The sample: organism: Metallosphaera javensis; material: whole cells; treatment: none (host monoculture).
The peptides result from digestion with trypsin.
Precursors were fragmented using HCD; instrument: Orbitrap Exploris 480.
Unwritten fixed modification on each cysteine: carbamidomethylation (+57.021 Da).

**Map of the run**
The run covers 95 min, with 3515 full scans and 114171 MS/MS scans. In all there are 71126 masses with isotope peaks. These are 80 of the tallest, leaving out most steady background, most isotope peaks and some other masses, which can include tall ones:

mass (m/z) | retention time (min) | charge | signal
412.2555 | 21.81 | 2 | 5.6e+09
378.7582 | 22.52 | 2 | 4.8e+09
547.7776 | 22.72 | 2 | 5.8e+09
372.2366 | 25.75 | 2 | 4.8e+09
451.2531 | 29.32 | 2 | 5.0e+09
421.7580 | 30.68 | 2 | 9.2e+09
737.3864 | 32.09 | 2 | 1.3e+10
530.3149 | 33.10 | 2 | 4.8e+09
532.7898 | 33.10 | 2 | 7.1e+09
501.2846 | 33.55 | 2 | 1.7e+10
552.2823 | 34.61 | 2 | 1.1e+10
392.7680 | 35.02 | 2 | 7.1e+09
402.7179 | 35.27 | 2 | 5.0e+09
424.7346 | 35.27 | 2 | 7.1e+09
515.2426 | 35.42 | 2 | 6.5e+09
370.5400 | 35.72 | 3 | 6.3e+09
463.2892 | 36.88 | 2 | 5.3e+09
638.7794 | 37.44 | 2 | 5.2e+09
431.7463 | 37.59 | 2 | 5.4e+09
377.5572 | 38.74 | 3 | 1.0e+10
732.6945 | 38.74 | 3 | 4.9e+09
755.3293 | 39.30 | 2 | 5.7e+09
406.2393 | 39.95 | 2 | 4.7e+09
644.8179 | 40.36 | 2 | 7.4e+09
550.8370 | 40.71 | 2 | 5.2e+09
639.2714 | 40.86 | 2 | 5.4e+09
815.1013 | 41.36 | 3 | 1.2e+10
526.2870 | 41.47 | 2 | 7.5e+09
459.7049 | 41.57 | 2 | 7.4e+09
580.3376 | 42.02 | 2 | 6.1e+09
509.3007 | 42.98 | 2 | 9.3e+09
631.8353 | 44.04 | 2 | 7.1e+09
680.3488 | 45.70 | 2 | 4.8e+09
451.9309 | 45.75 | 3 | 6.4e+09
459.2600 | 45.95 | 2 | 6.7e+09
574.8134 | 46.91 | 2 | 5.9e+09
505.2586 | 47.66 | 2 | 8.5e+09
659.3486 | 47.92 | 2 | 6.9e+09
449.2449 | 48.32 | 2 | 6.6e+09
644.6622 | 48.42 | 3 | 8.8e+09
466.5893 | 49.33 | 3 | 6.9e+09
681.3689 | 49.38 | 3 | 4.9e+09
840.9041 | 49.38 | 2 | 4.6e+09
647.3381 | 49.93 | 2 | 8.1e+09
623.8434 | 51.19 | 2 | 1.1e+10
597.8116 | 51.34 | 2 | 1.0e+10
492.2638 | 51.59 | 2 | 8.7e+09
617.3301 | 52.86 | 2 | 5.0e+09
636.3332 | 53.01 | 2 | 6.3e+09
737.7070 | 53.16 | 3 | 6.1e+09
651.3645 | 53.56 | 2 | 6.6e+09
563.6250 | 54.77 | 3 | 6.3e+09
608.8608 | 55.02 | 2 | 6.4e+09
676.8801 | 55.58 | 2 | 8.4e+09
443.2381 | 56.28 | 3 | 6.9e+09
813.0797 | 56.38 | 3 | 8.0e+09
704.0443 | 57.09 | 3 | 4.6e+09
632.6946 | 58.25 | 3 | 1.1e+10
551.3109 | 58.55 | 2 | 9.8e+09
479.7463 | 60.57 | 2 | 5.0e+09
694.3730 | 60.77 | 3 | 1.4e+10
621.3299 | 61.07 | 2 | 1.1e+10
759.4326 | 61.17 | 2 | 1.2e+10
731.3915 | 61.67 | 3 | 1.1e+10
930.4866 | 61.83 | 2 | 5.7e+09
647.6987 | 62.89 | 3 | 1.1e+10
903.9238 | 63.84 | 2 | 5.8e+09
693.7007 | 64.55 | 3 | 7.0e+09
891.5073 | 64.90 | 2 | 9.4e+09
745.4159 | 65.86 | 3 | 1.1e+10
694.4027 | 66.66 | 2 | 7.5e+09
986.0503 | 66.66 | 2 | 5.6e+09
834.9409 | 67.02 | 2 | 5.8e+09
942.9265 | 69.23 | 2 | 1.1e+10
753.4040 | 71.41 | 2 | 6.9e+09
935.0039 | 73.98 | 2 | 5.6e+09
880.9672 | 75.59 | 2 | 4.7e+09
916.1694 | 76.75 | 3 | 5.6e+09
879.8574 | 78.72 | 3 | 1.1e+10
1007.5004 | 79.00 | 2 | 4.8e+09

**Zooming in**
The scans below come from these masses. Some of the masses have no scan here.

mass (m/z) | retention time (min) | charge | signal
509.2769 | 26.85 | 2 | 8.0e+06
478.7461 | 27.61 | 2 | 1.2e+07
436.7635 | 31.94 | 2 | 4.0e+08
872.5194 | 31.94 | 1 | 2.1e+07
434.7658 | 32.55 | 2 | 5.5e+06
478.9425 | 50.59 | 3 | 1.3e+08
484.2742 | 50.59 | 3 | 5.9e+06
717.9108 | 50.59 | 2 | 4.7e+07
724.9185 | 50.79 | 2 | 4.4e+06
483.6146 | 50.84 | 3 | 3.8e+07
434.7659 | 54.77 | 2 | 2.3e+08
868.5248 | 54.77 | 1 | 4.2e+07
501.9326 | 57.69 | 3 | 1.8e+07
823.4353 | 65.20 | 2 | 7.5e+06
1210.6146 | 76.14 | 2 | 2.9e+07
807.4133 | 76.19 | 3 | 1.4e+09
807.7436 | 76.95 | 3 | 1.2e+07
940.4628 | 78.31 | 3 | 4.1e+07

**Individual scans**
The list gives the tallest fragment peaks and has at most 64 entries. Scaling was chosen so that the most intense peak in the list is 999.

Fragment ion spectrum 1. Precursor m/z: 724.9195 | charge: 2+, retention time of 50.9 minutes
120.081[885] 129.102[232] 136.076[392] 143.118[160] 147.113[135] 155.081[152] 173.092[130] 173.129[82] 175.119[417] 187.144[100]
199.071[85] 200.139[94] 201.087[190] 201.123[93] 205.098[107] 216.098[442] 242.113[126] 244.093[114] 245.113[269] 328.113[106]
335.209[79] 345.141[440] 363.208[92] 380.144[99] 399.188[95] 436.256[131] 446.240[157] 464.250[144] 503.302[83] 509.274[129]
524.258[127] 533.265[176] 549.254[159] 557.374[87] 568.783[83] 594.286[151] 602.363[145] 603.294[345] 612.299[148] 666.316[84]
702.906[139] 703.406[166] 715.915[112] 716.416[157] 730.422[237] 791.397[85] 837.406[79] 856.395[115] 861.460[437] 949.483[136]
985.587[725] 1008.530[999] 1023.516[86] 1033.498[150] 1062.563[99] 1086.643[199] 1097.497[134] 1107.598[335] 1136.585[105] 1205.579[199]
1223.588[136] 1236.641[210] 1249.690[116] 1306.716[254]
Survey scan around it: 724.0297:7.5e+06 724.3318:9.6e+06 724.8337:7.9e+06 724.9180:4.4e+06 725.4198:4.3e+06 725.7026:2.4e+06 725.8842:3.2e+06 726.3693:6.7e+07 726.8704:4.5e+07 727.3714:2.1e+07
Peptide matches:
#1 K[+14.0157]GYTPSMIGIVLR | fairly high
Assignments:
  175.119 y1
  557.374 y5
  985.587 y9
  1086.643 y10
  1249.690 y11
  1306.716 y12
  200.139 b2
  363.208 b3
  464.250 b4
  949.483 b9
  1062.563 b10
  436.256 y8-NH3²⁺
  446.240 b4-H2O
  335.209 a3
  715.915 parent-H2O²⁺
  716.416 parent-NH3²⁺
  136.076 Imm-Y

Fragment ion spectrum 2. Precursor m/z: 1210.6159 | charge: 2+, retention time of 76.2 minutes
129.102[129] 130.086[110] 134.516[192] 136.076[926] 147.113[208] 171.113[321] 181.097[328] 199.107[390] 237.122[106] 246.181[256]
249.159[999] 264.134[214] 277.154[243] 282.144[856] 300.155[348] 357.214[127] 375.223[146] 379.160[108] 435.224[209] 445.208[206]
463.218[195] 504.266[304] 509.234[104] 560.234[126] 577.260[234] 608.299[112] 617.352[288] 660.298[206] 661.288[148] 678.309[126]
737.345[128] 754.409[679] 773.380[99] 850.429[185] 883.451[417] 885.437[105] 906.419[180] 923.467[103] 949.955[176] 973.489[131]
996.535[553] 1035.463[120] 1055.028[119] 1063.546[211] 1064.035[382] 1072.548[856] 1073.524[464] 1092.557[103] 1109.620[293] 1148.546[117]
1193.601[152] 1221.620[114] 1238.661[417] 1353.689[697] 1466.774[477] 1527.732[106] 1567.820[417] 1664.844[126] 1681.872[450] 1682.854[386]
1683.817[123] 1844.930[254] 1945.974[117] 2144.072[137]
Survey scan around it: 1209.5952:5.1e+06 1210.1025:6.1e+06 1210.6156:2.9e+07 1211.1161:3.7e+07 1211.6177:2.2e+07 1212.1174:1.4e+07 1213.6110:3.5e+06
Peptide matches:
#1 YIPTTYNTLDEILEHLEEVK | high
Assignments:
  147.113 y1
  246.181 y2
  375.223 y3
  504.266 y4
  617.352 y5
  754.409 y6
  883.451 y7
  996.535 y8
  1109.620 y9
  1238.661 y10
  1353.689 y11
  1466.774 y12
  1567.820 y13
  1681.872 y14
  1844.930 y15
  1945.974 y16
  973.489 y16²⁺
  2144.072 y18
  1072.548 y18²⁺
  277.154 b2
  129.102 y1-H2O
  130.086 y1-NH3
  357.214 y3-H2O
  1664.844 y14-NH3
  1064.035 y18-NH3²⁺
  249.159 a2
  171.113 int(PT-CO)
  181.097 int(PT-H2O)
  199.107 int(PT)
  282.144 int(PTT-H2O)
  300.155 int(PTT)
  379.160 int(TYN)
  463.218 int(PTTY)
  509.234 int(EHLE)
  577.260 int(PTTYN)
  678.309 int(PTTYNT)
  136.076 Imm-Y

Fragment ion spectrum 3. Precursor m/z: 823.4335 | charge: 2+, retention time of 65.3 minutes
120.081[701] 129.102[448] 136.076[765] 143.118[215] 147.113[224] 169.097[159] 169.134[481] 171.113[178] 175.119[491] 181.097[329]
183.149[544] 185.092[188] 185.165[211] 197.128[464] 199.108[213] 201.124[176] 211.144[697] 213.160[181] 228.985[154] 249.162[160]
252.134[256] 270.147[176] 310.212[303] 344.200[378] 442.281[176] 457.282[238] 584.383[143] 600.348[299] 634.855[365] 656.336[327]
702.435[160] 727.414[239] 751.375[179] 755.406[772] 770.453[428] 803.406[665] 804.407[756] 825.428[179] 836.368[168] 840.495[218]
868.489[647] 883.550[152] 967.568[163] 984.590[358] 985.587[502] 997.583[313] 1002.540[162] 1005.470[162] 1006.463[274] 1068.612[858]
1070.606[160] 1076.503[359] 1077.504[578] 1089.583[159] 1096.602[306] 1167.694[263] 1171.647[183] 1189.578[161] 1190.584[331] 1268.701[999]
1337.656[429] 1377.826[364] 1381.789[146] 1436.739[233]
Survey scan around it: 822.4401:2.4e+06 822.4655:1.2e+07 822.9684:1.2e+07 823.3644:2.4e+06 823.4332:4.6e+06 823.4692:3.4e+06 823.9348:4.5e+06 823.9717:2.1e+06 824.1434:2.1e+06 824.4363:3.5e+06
Peptide matches:
#1 IPVFIASDPTGEFPR | high
Assignments:
  175.119 y1
  803.406 y7
  1005.470 y9
  1076.503 y10
  1189.578 y11
  211.144 b2
  310.212 b3
  457.282 b4
  183.149 a2
  120.081 Imm-F

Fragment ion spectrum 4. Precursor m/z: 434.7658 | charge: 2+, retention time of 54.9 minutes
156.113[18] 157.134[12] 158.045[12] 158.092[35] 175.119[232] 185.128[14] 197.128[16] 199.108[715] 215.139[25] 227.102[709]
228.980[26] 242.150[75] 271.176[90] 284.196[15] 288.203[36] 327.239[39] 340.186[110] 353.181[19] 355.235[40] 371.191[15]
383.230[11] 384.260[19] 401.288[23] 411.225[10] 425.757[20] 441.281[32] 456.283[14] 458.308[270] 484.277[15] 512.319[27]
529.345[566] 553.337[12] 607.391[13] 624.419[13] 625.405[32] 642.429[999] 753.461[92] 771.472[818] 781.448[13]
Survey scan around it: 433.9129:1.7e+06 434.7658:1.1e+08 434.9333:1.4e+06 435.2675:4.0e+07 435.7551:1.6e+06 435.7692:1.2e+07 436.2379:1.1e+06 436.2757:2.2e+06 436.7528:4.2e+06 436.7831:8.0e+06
Peptide matches:
#1 IEPAVALR | fairly high
Assignments:
  175.119 y1
  288.203 y2
  458.308 y4
  529.345 y5
  340.186 b3
  411.225 b4
  158.092 y1-NH3
  271.176 y2-NH3
  441.281 y4-NH3
  512.319 y5-NH3
  215.139 a2
  383.230 a4
  425.757 parent-H2O²⁺
  242.150 int(AVA)
  284.196 int(VAL)
  355.235 int(AVAL)

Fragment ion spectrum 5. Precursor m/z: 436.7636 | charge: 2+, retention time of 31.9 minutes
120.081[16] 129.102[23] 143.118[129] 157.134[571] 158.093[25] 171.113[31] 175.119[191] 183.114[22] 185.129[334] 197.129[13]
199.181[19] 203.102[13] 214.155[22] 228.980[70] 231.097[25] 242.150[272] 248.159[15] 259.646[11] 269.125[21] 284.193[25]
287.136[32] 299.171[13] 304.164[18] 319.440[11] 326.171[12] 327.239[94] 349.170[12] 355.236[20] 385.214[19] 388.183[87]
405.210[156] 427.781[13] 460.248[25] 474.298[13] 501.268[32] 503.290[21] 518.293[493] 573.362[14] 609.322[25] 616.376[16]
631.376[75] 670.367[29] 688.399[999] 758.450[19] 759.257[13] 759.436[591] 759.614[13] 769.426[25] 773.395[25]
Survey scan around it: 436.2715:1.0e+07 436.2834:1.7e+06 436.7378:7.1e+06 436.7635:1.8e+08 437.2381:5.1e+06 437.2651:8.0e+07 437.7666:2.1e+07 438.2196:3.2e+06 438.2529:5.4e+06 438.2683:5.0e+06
Peptide matches:
#1 LAGIITER | high
Assignments:
  175.119 y1
  304.164 y2
  405.210 y3
  518.293 y4
  631.376 y5
  688.399 y6
  759.436 y7
  185.129 b2
  242.150 b3
  355.236 b4
  158.093 y1-NH3
  287.136 y2-NH3
  388.183 y3-NH3
  501.268 y4-NH3
  157.134 a2
  214.155 a3
  327.239 a4
  143.118 int(GI-CO)
  171.113 int(GI)
  203.102 int(TE-CO)
  231.097 int(TE)

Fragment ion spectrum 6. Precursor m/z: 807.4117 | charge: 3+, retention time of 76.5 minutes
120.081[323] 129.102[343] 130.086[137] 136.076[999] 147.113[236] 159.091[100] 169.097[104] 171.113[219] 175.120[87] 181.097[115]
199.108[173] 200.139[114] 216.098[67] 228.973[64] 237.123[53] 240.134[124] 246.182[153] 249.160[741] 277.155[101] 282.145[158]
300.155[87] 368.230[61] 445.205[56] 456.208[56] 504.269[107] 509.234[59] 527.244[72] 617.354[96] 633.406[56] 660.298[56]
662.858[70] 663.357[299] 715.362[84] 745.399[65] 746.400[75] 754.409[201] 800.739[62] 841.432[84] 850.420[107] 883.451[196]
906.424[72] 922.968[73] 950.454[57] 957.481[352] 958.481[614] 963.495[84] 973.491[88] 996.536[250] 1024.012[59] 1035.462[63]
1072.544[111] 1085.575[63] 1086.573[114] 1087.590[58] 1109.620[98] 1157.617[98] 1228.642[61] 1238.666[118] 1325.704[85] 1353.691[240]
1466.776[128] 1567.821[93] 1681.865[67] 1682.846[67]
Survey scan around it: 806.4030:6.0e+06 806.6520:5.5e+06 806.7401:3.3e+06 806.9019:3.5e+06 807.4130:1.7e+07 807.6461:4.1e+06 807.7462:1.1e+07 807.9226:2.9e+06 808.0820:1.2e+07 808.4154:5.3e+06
The same neutral mass as scan 2, at another charge and at about the same time. Shared peaks include that scan's y9, y10, y11, y12, y13, y14, y16²⁺ and y18²⁺.
Peptide matches:
#1 YIPTTYNTLDEILEHLEEVK | high
Assignments:
  147.113 y1
  246.182 y2
  504.269 y4
  617.354 y5
  754.409 y6
  883.451 y7
  996.536 y8
  1109.620 y9
  1238.666 y10
  1353.691 y11
  1466.776 y12
  1567.821 y13
  1681.865 y14
  841.432 y14²⁺
  922.968 y15²⁺
  973.491 y16²⁺
  1024.012 y17²⁺
  1072.544 y18²⁺
  715.362 y18³⁺
  277.155 b2
  129.102 y1-H2O
  130.086 y1-NH3
  249.160 a2
  171.113 int(PT-CO)
  181.097 int(PT-H2O)
  199.108 int(PT)
  216.098 int(NT)
  282.145 int(PTT-H2O)
  300.155 int(PTT)
  509.234 int(EHLE)
  136.076 Imm-Y

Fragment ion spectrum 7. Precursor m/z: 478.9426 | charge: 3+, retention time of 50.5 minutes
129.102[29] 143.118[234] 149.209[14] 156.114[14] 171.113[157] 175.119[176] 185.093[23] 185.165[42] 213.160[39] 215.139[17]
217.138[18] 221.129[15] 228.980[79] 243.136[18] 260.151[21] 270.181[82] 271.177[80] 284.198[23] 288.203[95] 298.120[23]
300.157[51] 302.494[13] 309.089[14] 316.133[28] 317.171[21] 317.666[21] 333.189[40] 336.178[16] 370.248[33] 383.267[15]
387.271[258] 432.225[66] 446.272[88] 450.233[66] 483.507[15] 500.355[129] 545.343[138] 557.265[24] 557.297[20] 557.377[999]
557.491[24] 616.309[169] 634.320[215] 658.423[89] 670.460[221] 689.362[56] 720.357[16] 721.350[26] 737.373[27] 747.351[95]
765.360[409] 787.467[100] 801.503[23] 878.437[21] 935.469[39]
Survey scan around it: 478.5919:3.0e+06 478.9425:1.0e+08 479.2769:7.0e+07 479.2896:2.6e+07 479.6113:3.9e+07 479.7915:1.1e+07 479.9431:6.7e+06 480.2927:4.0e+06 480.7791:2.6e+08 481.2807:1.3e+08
Against scan 1, the neutral mass is about 14.02 Da lighter. Shared peaks include that scan's y1 and y5. Moved by the same mass: that scan's b4 to 450.233, b9 to 935.469.
Peptide matches:
#1 KGYTPSMIGIVLR | high
Assignments:
  175.119 y1
  288.203 y2
  387.271 y3
  500.355 y4
  557.377 y5
  670.460 y6
  801.503 y7
  450.233 b4
  634.320 b6
  317.666 b6²⁺
  765.360 b7
  878.437 b8
  935.469 b9
  271.177 y2-NH3
  370.248 y3-NH3
  432.225 b4-H2O
  616.309 b6-H2O
  747.351 b7-H2O
  185.093 int(PS)
  185.165 int(IV-CO)
  213.160 int(IV)
  270.181 int(GIV)
  284.198 int(IGI)
  298.120 int(PSM-H2O)
  316.133 int(PSM)
  383.267 int(IGIV)
Likely interfering peptide: GLELVLTGR [z=2] - b2 171.113, b3 300.157, y3 333.189, y4 446.272, y5 545.343, y6 658.423, y7 787.467

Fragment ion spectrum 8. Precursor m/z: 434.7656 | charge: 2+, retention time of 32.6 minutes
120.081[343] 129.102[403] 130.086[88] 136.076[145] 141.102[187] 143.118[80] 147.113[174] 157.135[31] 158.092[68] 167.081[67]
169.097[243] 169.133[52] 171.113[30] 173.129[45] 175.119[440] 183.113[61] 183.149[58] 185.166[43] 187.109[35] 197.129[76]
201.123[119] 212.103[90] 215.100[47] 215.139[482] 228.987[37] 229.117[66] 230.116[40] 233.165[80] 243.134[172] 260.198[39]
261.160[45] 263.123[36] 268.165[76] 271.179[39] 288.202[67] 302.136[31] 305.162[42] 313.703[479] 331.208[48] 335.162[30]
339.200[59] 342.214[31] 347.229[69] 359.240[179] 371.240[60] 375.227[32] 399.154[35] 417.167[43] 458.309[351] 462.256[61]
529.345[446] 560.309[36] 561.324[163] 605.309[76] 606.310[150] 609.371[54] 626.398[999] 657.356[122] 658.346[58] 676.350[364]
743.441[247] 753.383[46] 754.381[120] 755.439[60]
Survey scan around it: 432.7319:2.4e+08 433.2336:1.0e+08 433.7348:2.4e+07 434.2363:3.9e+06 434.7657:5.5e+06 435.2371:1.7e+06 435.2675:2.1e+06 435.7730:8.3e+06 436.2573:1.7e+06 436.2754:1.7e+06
Same precursor as scan 4, but 22 min earlier. The peaks in common include that scan's y1, y2, y4 and y5.
Peptide matches:
#1 IEPAVALR | high
Assignments:
  175.119 y1
  288.202 y2
  359.240 y3
  458.309 y4
  529.345 y5
  626.398 y6
  313.703 y6²⁺
  755.439 y7
  243.134 b2
  158.092 y1-NH3
  271.179 y2-NH3
  342.214 y3-NH3
  609.371 y6-NH3
  215.139 a2
  141.102 int(PA-CO)
  143.118 int(AV-CO)
  169.097 int(PA)
  171.113 int(AV)
  268.165 int(PAV)
  339.200 int(PAVA)

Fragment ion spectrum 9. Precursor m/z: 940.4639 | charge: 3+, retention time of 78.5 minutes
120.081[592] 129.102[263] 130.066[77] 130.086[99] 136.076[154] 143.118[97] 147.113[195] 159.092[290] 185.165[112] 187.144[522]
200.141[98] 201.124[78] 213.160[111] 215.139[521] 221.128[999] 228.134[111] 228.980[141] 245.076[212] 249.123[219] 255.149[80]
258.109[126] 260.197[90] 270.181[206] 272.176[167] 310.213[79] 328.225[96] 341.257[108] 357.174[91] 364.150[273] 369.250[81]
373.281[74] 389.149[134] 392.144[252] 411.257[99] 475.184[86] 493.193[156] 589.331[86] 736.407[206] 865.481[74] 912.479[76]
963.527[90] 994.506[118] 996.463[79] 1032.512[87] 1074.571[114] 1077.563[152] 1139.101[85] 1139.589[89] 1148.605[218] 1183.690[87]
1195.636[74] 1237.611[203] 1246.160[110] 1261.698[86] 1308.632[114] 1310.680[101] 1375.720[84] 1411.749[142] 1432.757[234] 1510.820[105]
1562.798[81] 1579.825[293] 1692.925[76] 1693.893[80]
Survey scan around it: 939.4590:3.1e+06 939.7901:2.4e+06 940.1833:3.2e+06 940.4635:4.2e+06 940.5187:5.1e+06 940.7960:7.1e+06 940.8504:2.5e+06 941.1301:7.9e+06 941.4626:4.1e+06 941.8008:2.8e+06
Peptide matches:
#1 TFDEFVQEMIFGNLANNIFNEAKK | high
Assignments:
  147.113 y1
  589.331 y5
  736.407 y6
  963.527 y8
  1077.563 y9
  1148.605 y10
  1261.698 y11
  1432.757 y13
  1579.825 y14
  912.479 y16²⁺
  249.123 b2
  364.150 b3
  493.193 b4
  129.102 y1-H2O
  130.086 y1-NH3
  1562.798 y14-NH3
  1032.512 y18-NH3²⁺
  475.184 b4-H2O
  221.128 a2
  200.141 int(AK)
  228.134 int(VQ)
  245.076 int(DE)
  258.109 int(QE)
  389.149 int(QEM)
  392.144 int(FDE)
  120.081 Imm-F
Likely interfering peptide: VLGVVTTTDLLYMAAALK [z=2] - b2 213.160, y2 260.197, b3 270.181, b4 369.250, y13 1411.749, y14 1510.820

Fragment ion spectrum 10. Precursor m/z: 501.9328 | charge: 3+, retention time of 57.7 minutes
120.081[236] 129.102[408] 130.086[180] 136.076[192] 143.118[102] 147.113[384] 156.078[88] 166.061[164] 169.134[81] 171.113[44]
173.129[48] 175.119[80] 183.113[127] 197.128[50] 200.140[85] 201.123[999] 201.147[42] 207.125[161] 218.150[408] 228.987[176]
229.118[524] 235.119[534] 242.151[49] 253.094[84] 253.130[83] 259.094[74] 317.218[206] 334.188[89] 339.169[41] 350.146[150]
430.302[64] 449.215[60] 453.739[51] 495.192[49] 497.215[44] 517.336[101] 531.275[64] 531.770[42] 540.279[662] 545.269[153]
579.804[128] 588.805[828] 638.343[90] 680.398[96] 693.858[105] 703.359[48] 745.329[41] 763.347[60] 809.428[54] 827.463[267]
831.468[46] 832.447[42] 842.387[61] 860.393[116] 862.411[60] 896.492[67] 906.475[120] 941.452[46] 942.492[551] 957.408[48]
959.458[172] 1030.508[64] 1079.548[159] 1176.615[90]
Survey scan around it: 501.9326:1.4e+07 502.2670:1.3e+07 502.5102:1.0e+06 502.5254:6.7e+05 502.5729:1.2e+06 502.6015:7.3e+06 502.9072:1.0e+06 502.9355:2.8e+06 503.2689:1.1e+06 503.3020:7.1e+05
Peptide matches:
#1 VEVPHN[+0.9840]FYSIVAK | high
Assignments:
  147.113 y1
  218.150 y2
  317.218 y3
  430.302 y4
  517.336 y5
  680.398 y6
  827.463 y7
  942.492 y8
  1079.548 y9
  540.279 y9²⁺
  1176.615 y10
  588.805 y10²⁺
  638.343 y11²⁺
  229.118 b2
  339.169 b6²⁺
  129.102 y1-H2O
  130.086 y1-NH3
  200.140 y2-H2O
  531.275 y9-H2O²⁺
  531.770 y9-NH3²⁺
  579.804 y10-H2O²⁺
  693.858 y12-H2O²⁺
  201.123 a2
  143.118 int(VA-CO)
  169.134 int(VP-CO)
  171.113 int(VA)
  197.128 int(VP)
  207.125 int(PH-CO)
  235.119 int(PH)
  253.094 int(HN[+0.9840])
  334.188 int(VPH)
  350.146 int(PHN[+0.9840])
  449.215 int(VPHN[+0.9840])
  497.215 int(PHN[+0.9840]F)
  120.081 Imm-F
  136.076 Imm-Y

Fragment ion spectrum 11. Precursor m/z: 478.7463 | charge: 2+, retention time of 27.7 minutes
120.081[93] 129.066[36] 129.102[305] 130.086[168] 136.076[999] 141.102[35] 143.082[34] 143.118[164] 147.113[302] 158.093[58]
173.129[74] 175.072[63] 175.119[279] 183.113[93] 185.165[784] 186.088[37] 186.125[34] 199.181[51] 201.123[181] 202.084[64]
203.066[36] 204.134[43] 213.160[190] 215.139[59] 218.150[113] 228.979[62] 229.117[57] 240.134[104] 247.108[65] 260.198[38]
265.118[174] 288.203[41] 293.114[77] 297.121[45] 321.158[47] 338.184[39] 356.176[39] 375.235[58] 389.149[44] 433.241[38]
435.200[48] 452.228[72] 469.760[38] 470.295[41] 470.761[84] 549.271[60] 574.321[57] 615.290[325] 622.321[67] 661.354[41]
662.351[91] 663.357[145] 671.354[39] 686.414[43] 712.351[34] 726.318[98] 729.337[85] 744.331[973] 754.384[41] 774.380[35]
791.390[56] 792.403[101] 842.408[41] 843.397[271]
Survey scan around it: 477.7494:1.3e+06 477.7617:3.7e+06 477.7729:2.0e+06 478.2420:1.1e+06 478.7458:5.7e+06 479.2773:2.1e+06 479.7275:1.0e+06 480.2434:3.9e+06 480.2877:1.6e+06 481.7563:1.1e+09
Peptide matches:
#1 LVEYNYR | high
Assignments:
  175.119 y1
  338.184 y2
  452.228 y3
  615.290 y4
  744.331 y5
  843.397 y6
  213.160 b2
  158.093 y1-NH3
  321.158 y2-NH3
  435.200 y3-NH3
  726.318 y5-H2O
  185.165 a2
  201.123 int(VE-CO)
  229.117 int(VE)
  265.118 int(EY-CO)
  293.114 int(EY)
  136.076 Imm-Y

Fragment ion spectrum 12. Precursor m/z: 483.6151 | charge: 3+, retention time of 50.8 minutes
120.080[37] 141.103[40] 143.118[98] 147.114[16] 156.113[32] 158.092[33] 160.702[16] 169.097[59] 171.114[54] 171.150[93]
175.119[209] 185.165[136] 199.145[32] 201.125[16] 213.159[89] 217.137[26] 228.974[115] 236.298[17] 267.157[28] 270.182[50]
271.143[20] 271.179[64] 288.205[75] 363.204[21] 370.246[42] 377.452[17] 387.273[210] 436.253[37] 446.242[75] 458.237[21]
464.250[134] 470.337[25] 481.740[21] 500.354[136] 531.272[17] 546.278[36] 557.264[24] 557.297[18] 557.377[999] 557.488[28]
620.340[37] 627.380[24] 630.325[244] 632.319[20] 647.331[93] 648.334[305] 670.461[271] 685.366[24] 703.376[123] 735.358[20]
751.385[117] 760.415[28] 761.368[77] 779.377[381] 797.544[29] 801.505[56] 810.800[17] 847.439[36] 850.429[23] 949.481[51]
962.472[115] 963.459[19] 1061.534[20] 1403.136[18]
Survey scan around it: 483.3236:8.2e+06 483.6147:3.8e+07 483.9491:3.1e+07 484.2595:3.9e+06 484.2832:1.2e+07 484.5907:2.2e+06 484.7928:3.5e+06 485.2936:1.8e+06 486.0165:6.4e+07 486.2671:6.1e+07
Same neutral mass as scan 1, in a different charge state and at about the same time. The peaks in common include scan 1's b3, b4, b9, y1 and y5.
Peptide matches:
#1 K[+14.0157]GYTPSMIGIVLR | fairly high
Assignments:
  175.119 y1
  288.205 y2
  387.273 y3
  500.354 y4
  557.377 y5
  670.461 y6
  801.505 y7
  363.204 b3
  464.250 b4
  648.334 b6
  779.377 b7
  949.481 b9
  158.092 y1-NH3
  271.179 y2-NH3
  370.246 y3-NH3
  436.253 y8-NH3²⁺
  446.242 b4-H2O
  630.325 b6-H2O
  761.368 b7-H2O
  620.340 a6
  751.385 a7
  143.118 int(IG-CO)
  171.114 int(IG)
  185.165 int(IV-CO)
  213.159 int(IV)
  270.182 int(GIV)

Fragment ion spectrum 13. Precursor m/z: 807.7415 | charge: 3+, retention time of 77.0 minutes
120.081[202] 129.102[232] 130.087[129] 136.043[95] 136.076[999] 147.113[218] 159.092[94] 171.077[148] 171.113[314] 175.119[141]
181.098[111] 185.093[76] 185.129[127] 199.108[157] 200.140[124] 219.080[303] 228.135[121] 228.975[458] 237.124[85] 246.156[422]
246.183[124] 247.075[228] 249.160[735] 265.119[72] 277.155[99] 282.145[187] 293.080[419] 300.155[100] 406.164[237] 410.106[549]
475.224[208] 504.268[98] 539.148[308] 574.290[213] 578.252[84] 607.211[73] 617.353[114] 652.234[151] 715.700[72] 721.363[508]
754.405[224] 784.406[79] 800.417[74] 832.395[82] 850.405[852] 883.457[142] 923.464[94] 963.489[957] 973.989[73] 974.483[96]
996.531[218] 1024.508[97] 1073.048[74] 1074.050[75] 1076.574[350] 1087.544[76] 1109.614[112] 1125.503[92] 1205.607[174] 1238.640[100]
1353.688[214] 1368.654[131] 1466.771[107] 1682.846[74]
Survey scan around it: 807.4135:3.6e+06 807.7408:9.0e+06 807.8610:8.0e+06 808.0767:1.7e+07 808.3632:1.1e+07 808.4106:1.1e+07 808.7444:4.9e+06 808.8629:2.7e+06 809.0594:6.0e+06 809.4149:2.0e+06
Compared with scan 2, the neutral mass is about 0.99 Da heavier. Shared peaks include scan 2's y5, y6, y7, y8, y9, y10, y11 and y12. Shifted by that mass, divided by the ion's charge: scan 2's y14 to 1682.846, y16²⁺ to 973.989, y18²⁺ to 1073.048.
Peptide matches:
#1 YIPTTYN[+0.9840]TLDEILEHLEEVK | high
Assignments:
  147.113 y1
  246.183 y2
  504.268 y4
  617.353 y5
  754.405 y6
  883.457 y7
  996.531 y8
  1109.614 y9
  1238.640 y10
  1353.688 y11
  1466.771 y12
  784.406 y13²⁺
  1682.846 y14
  923.464 y15²⁺
  973.989 y16²⁺
  1024.508 y17²⁺
  1073.048 y18²⁺
  277.155 b2
  129.102 y1-H2O
  130.087 y1-NH3
  721.363 b6-H2O
  249.160 a2
  282.145 int(PTT-H2O)
  300.155 int(PTT)
  136.076 Imm-Y
  974.483 y16²⁺ 13C

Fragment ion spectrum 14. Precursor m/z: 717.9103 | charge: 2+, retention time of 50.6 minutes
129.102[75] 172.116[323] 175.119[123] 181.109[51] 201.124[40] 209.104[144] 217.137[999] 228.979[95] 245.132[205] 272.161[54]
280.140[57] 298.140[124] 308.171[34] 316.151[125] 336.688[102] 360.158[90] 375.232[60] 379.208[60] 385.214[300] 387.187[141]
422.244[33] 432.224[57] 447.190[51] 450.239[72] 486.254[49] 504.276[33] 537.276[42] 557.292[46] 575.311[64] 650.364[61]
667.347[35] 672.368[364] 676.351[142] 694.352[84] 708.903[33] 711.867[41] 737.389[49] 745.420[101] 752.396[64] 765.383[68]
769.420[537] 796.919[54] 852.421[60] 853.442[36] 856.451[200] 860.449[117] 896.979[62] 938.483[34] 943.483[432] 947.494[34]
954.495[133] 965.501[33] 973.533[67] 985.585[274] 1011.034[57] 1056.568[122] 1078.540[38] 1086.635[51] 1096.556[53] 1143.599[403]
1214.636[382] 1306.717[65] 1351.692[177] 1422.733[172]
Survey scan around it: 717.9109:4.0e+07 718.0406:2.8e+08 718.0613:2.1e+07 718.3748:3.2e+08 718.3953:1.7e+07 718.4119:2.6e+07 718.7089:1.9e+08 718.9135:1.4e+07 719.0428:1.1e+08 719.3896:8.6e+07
Relative to scan 1, this peptide measures about 14.02 Da lighter. Shared peaks include scan 1's y1, y9, y10 and y12. Moved by the same mass: scan 1's b4 to 450.239.
Peptide matches:
#1 KGYTPSMIGIVLR | fairly high
Assignments:
  175.119 y1
  985.585 y9
  1086.635 y10
  1306.717 y12
  450.239 b4
  432.224 b4-H2O
  708.903 parent-H2O²⁺

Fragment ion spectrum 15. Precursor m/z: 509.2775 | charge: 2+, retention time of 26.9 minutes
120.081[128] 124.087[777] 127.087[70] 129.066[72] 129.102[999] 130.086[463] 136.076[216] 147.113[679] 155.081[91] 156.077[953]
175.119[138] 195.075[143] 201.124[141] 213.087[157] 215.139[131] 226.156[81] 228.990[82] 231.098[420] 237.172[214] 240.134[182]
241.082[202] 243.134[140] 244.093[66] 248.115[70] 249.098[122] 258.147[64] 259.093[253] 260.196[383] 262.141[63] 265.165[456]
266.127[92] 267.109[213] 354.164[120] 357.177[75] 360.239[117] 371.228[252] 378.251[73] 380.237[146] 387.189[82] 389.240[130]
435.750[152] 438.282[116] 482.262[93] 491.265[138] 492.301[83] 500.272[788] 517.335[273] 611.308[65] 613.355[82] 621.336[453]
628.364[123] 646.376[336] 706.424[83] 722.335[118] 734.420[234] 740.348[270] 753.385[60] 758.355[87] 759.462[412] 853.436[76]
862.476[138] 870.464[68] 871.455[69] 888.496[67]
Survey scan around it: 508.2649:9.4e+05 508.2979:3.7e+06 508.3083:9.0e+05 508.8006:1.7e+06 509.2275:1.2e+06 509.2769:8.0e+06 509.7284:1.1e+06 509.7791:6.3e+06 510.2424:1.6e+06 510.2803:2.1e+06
Peptide matches:
#1 EELEKELK | high
Assignments:
  147.113 y1
  260.196 y2
  389.240 y3
  517.335 y4
  646.376 y5
  759.462 y6
  380.237 y6²⁺
  888.496 y7
  259.093 b2
  758.355 b6
  871.455 b7
  129.102 y1-H2O
  130.086 y1-NH3
  371.228 y3-H2O
  628.364 y5-H2O
  435.750 y7-H2O²⁺
  241.082 b2-H2O
  354.164 b3-H2O
  611.308 b5-H2O
  740.348 b6-H2O
  853.436 b7-H2O
  231.098 a2
  500.272 parent-H2O²⁺
  215.139 int(EL-CO)
  240.134 int(EK-H2O)
  243.134 int(EL)
  258.147 int(EK)
  387.189 int(EKE)

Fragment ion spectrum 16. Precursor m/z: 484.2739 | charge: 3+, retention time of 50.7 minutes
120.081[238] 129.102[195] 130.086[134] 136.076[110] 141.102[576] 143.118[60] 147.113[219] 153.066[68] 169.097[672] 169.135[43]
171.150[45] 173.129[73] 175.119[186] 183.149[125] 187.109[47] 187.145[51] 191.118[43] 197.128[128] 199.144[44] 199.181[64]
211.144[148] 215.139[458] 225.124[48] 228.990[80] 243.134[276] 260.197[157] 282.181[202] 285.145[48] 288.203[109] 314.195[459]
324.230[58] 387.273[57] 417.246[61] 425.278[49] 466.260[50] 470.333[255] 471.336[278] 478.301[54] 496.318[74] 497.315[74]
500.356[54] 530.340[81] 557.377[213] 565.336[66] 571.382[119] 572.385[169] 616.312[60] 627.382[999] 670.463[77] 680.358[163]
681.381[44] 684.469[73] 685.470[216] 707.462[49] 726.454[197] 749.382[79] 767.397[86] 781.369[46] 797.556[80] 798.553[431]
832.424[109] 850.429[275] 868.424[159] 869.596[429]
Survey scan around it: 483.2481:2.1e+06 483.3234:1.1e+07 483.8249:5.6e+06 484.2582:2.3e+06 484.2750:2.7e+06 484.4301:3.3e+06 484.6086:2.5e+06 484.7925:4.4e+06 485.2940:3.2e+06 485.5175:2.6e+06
Peptide matches: not identified

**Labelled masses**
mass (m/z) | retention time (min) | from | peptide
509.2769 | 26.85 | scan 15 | EELEKELK
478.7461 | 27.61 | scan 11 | LVEYNYR
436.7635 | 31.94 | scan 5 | LAGIITER
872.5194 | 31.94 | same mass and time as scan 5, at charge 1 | LAGIITER
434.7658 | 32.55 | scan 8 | IEPAVALR
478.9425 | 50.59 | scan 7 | KGYTPSMIGIVLR
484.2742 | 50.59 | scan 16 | unlabelled
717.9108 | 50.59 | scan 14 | KGYTPSMIGIVLR
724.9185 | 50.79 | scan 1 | K[+14.0157]GYTPSMIGIVLR
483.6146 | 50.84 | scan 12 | K[+14.0157]GYTPSMIGIVLR
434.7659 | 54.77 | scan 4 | IEPAVALR
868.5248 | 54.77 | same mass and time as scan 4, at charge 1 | IEPAVALR
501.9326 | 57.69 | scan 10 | VEVPHN[+0.9840]FYSIVAK
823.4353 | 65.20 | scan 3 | IPVFIASDPTGEFPR
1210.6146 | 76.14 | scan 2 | YIPTTYNTLDEILEHLEEVK
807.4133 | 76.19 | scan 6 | YIPTTYNTLDEILEHLEEVK
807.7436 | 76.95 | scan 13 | YIPTTYN[+0.9840]TLDEILEHLEEVK
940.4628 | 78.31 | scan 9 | TFDEFVQEMIFGNLANNIFNEAKK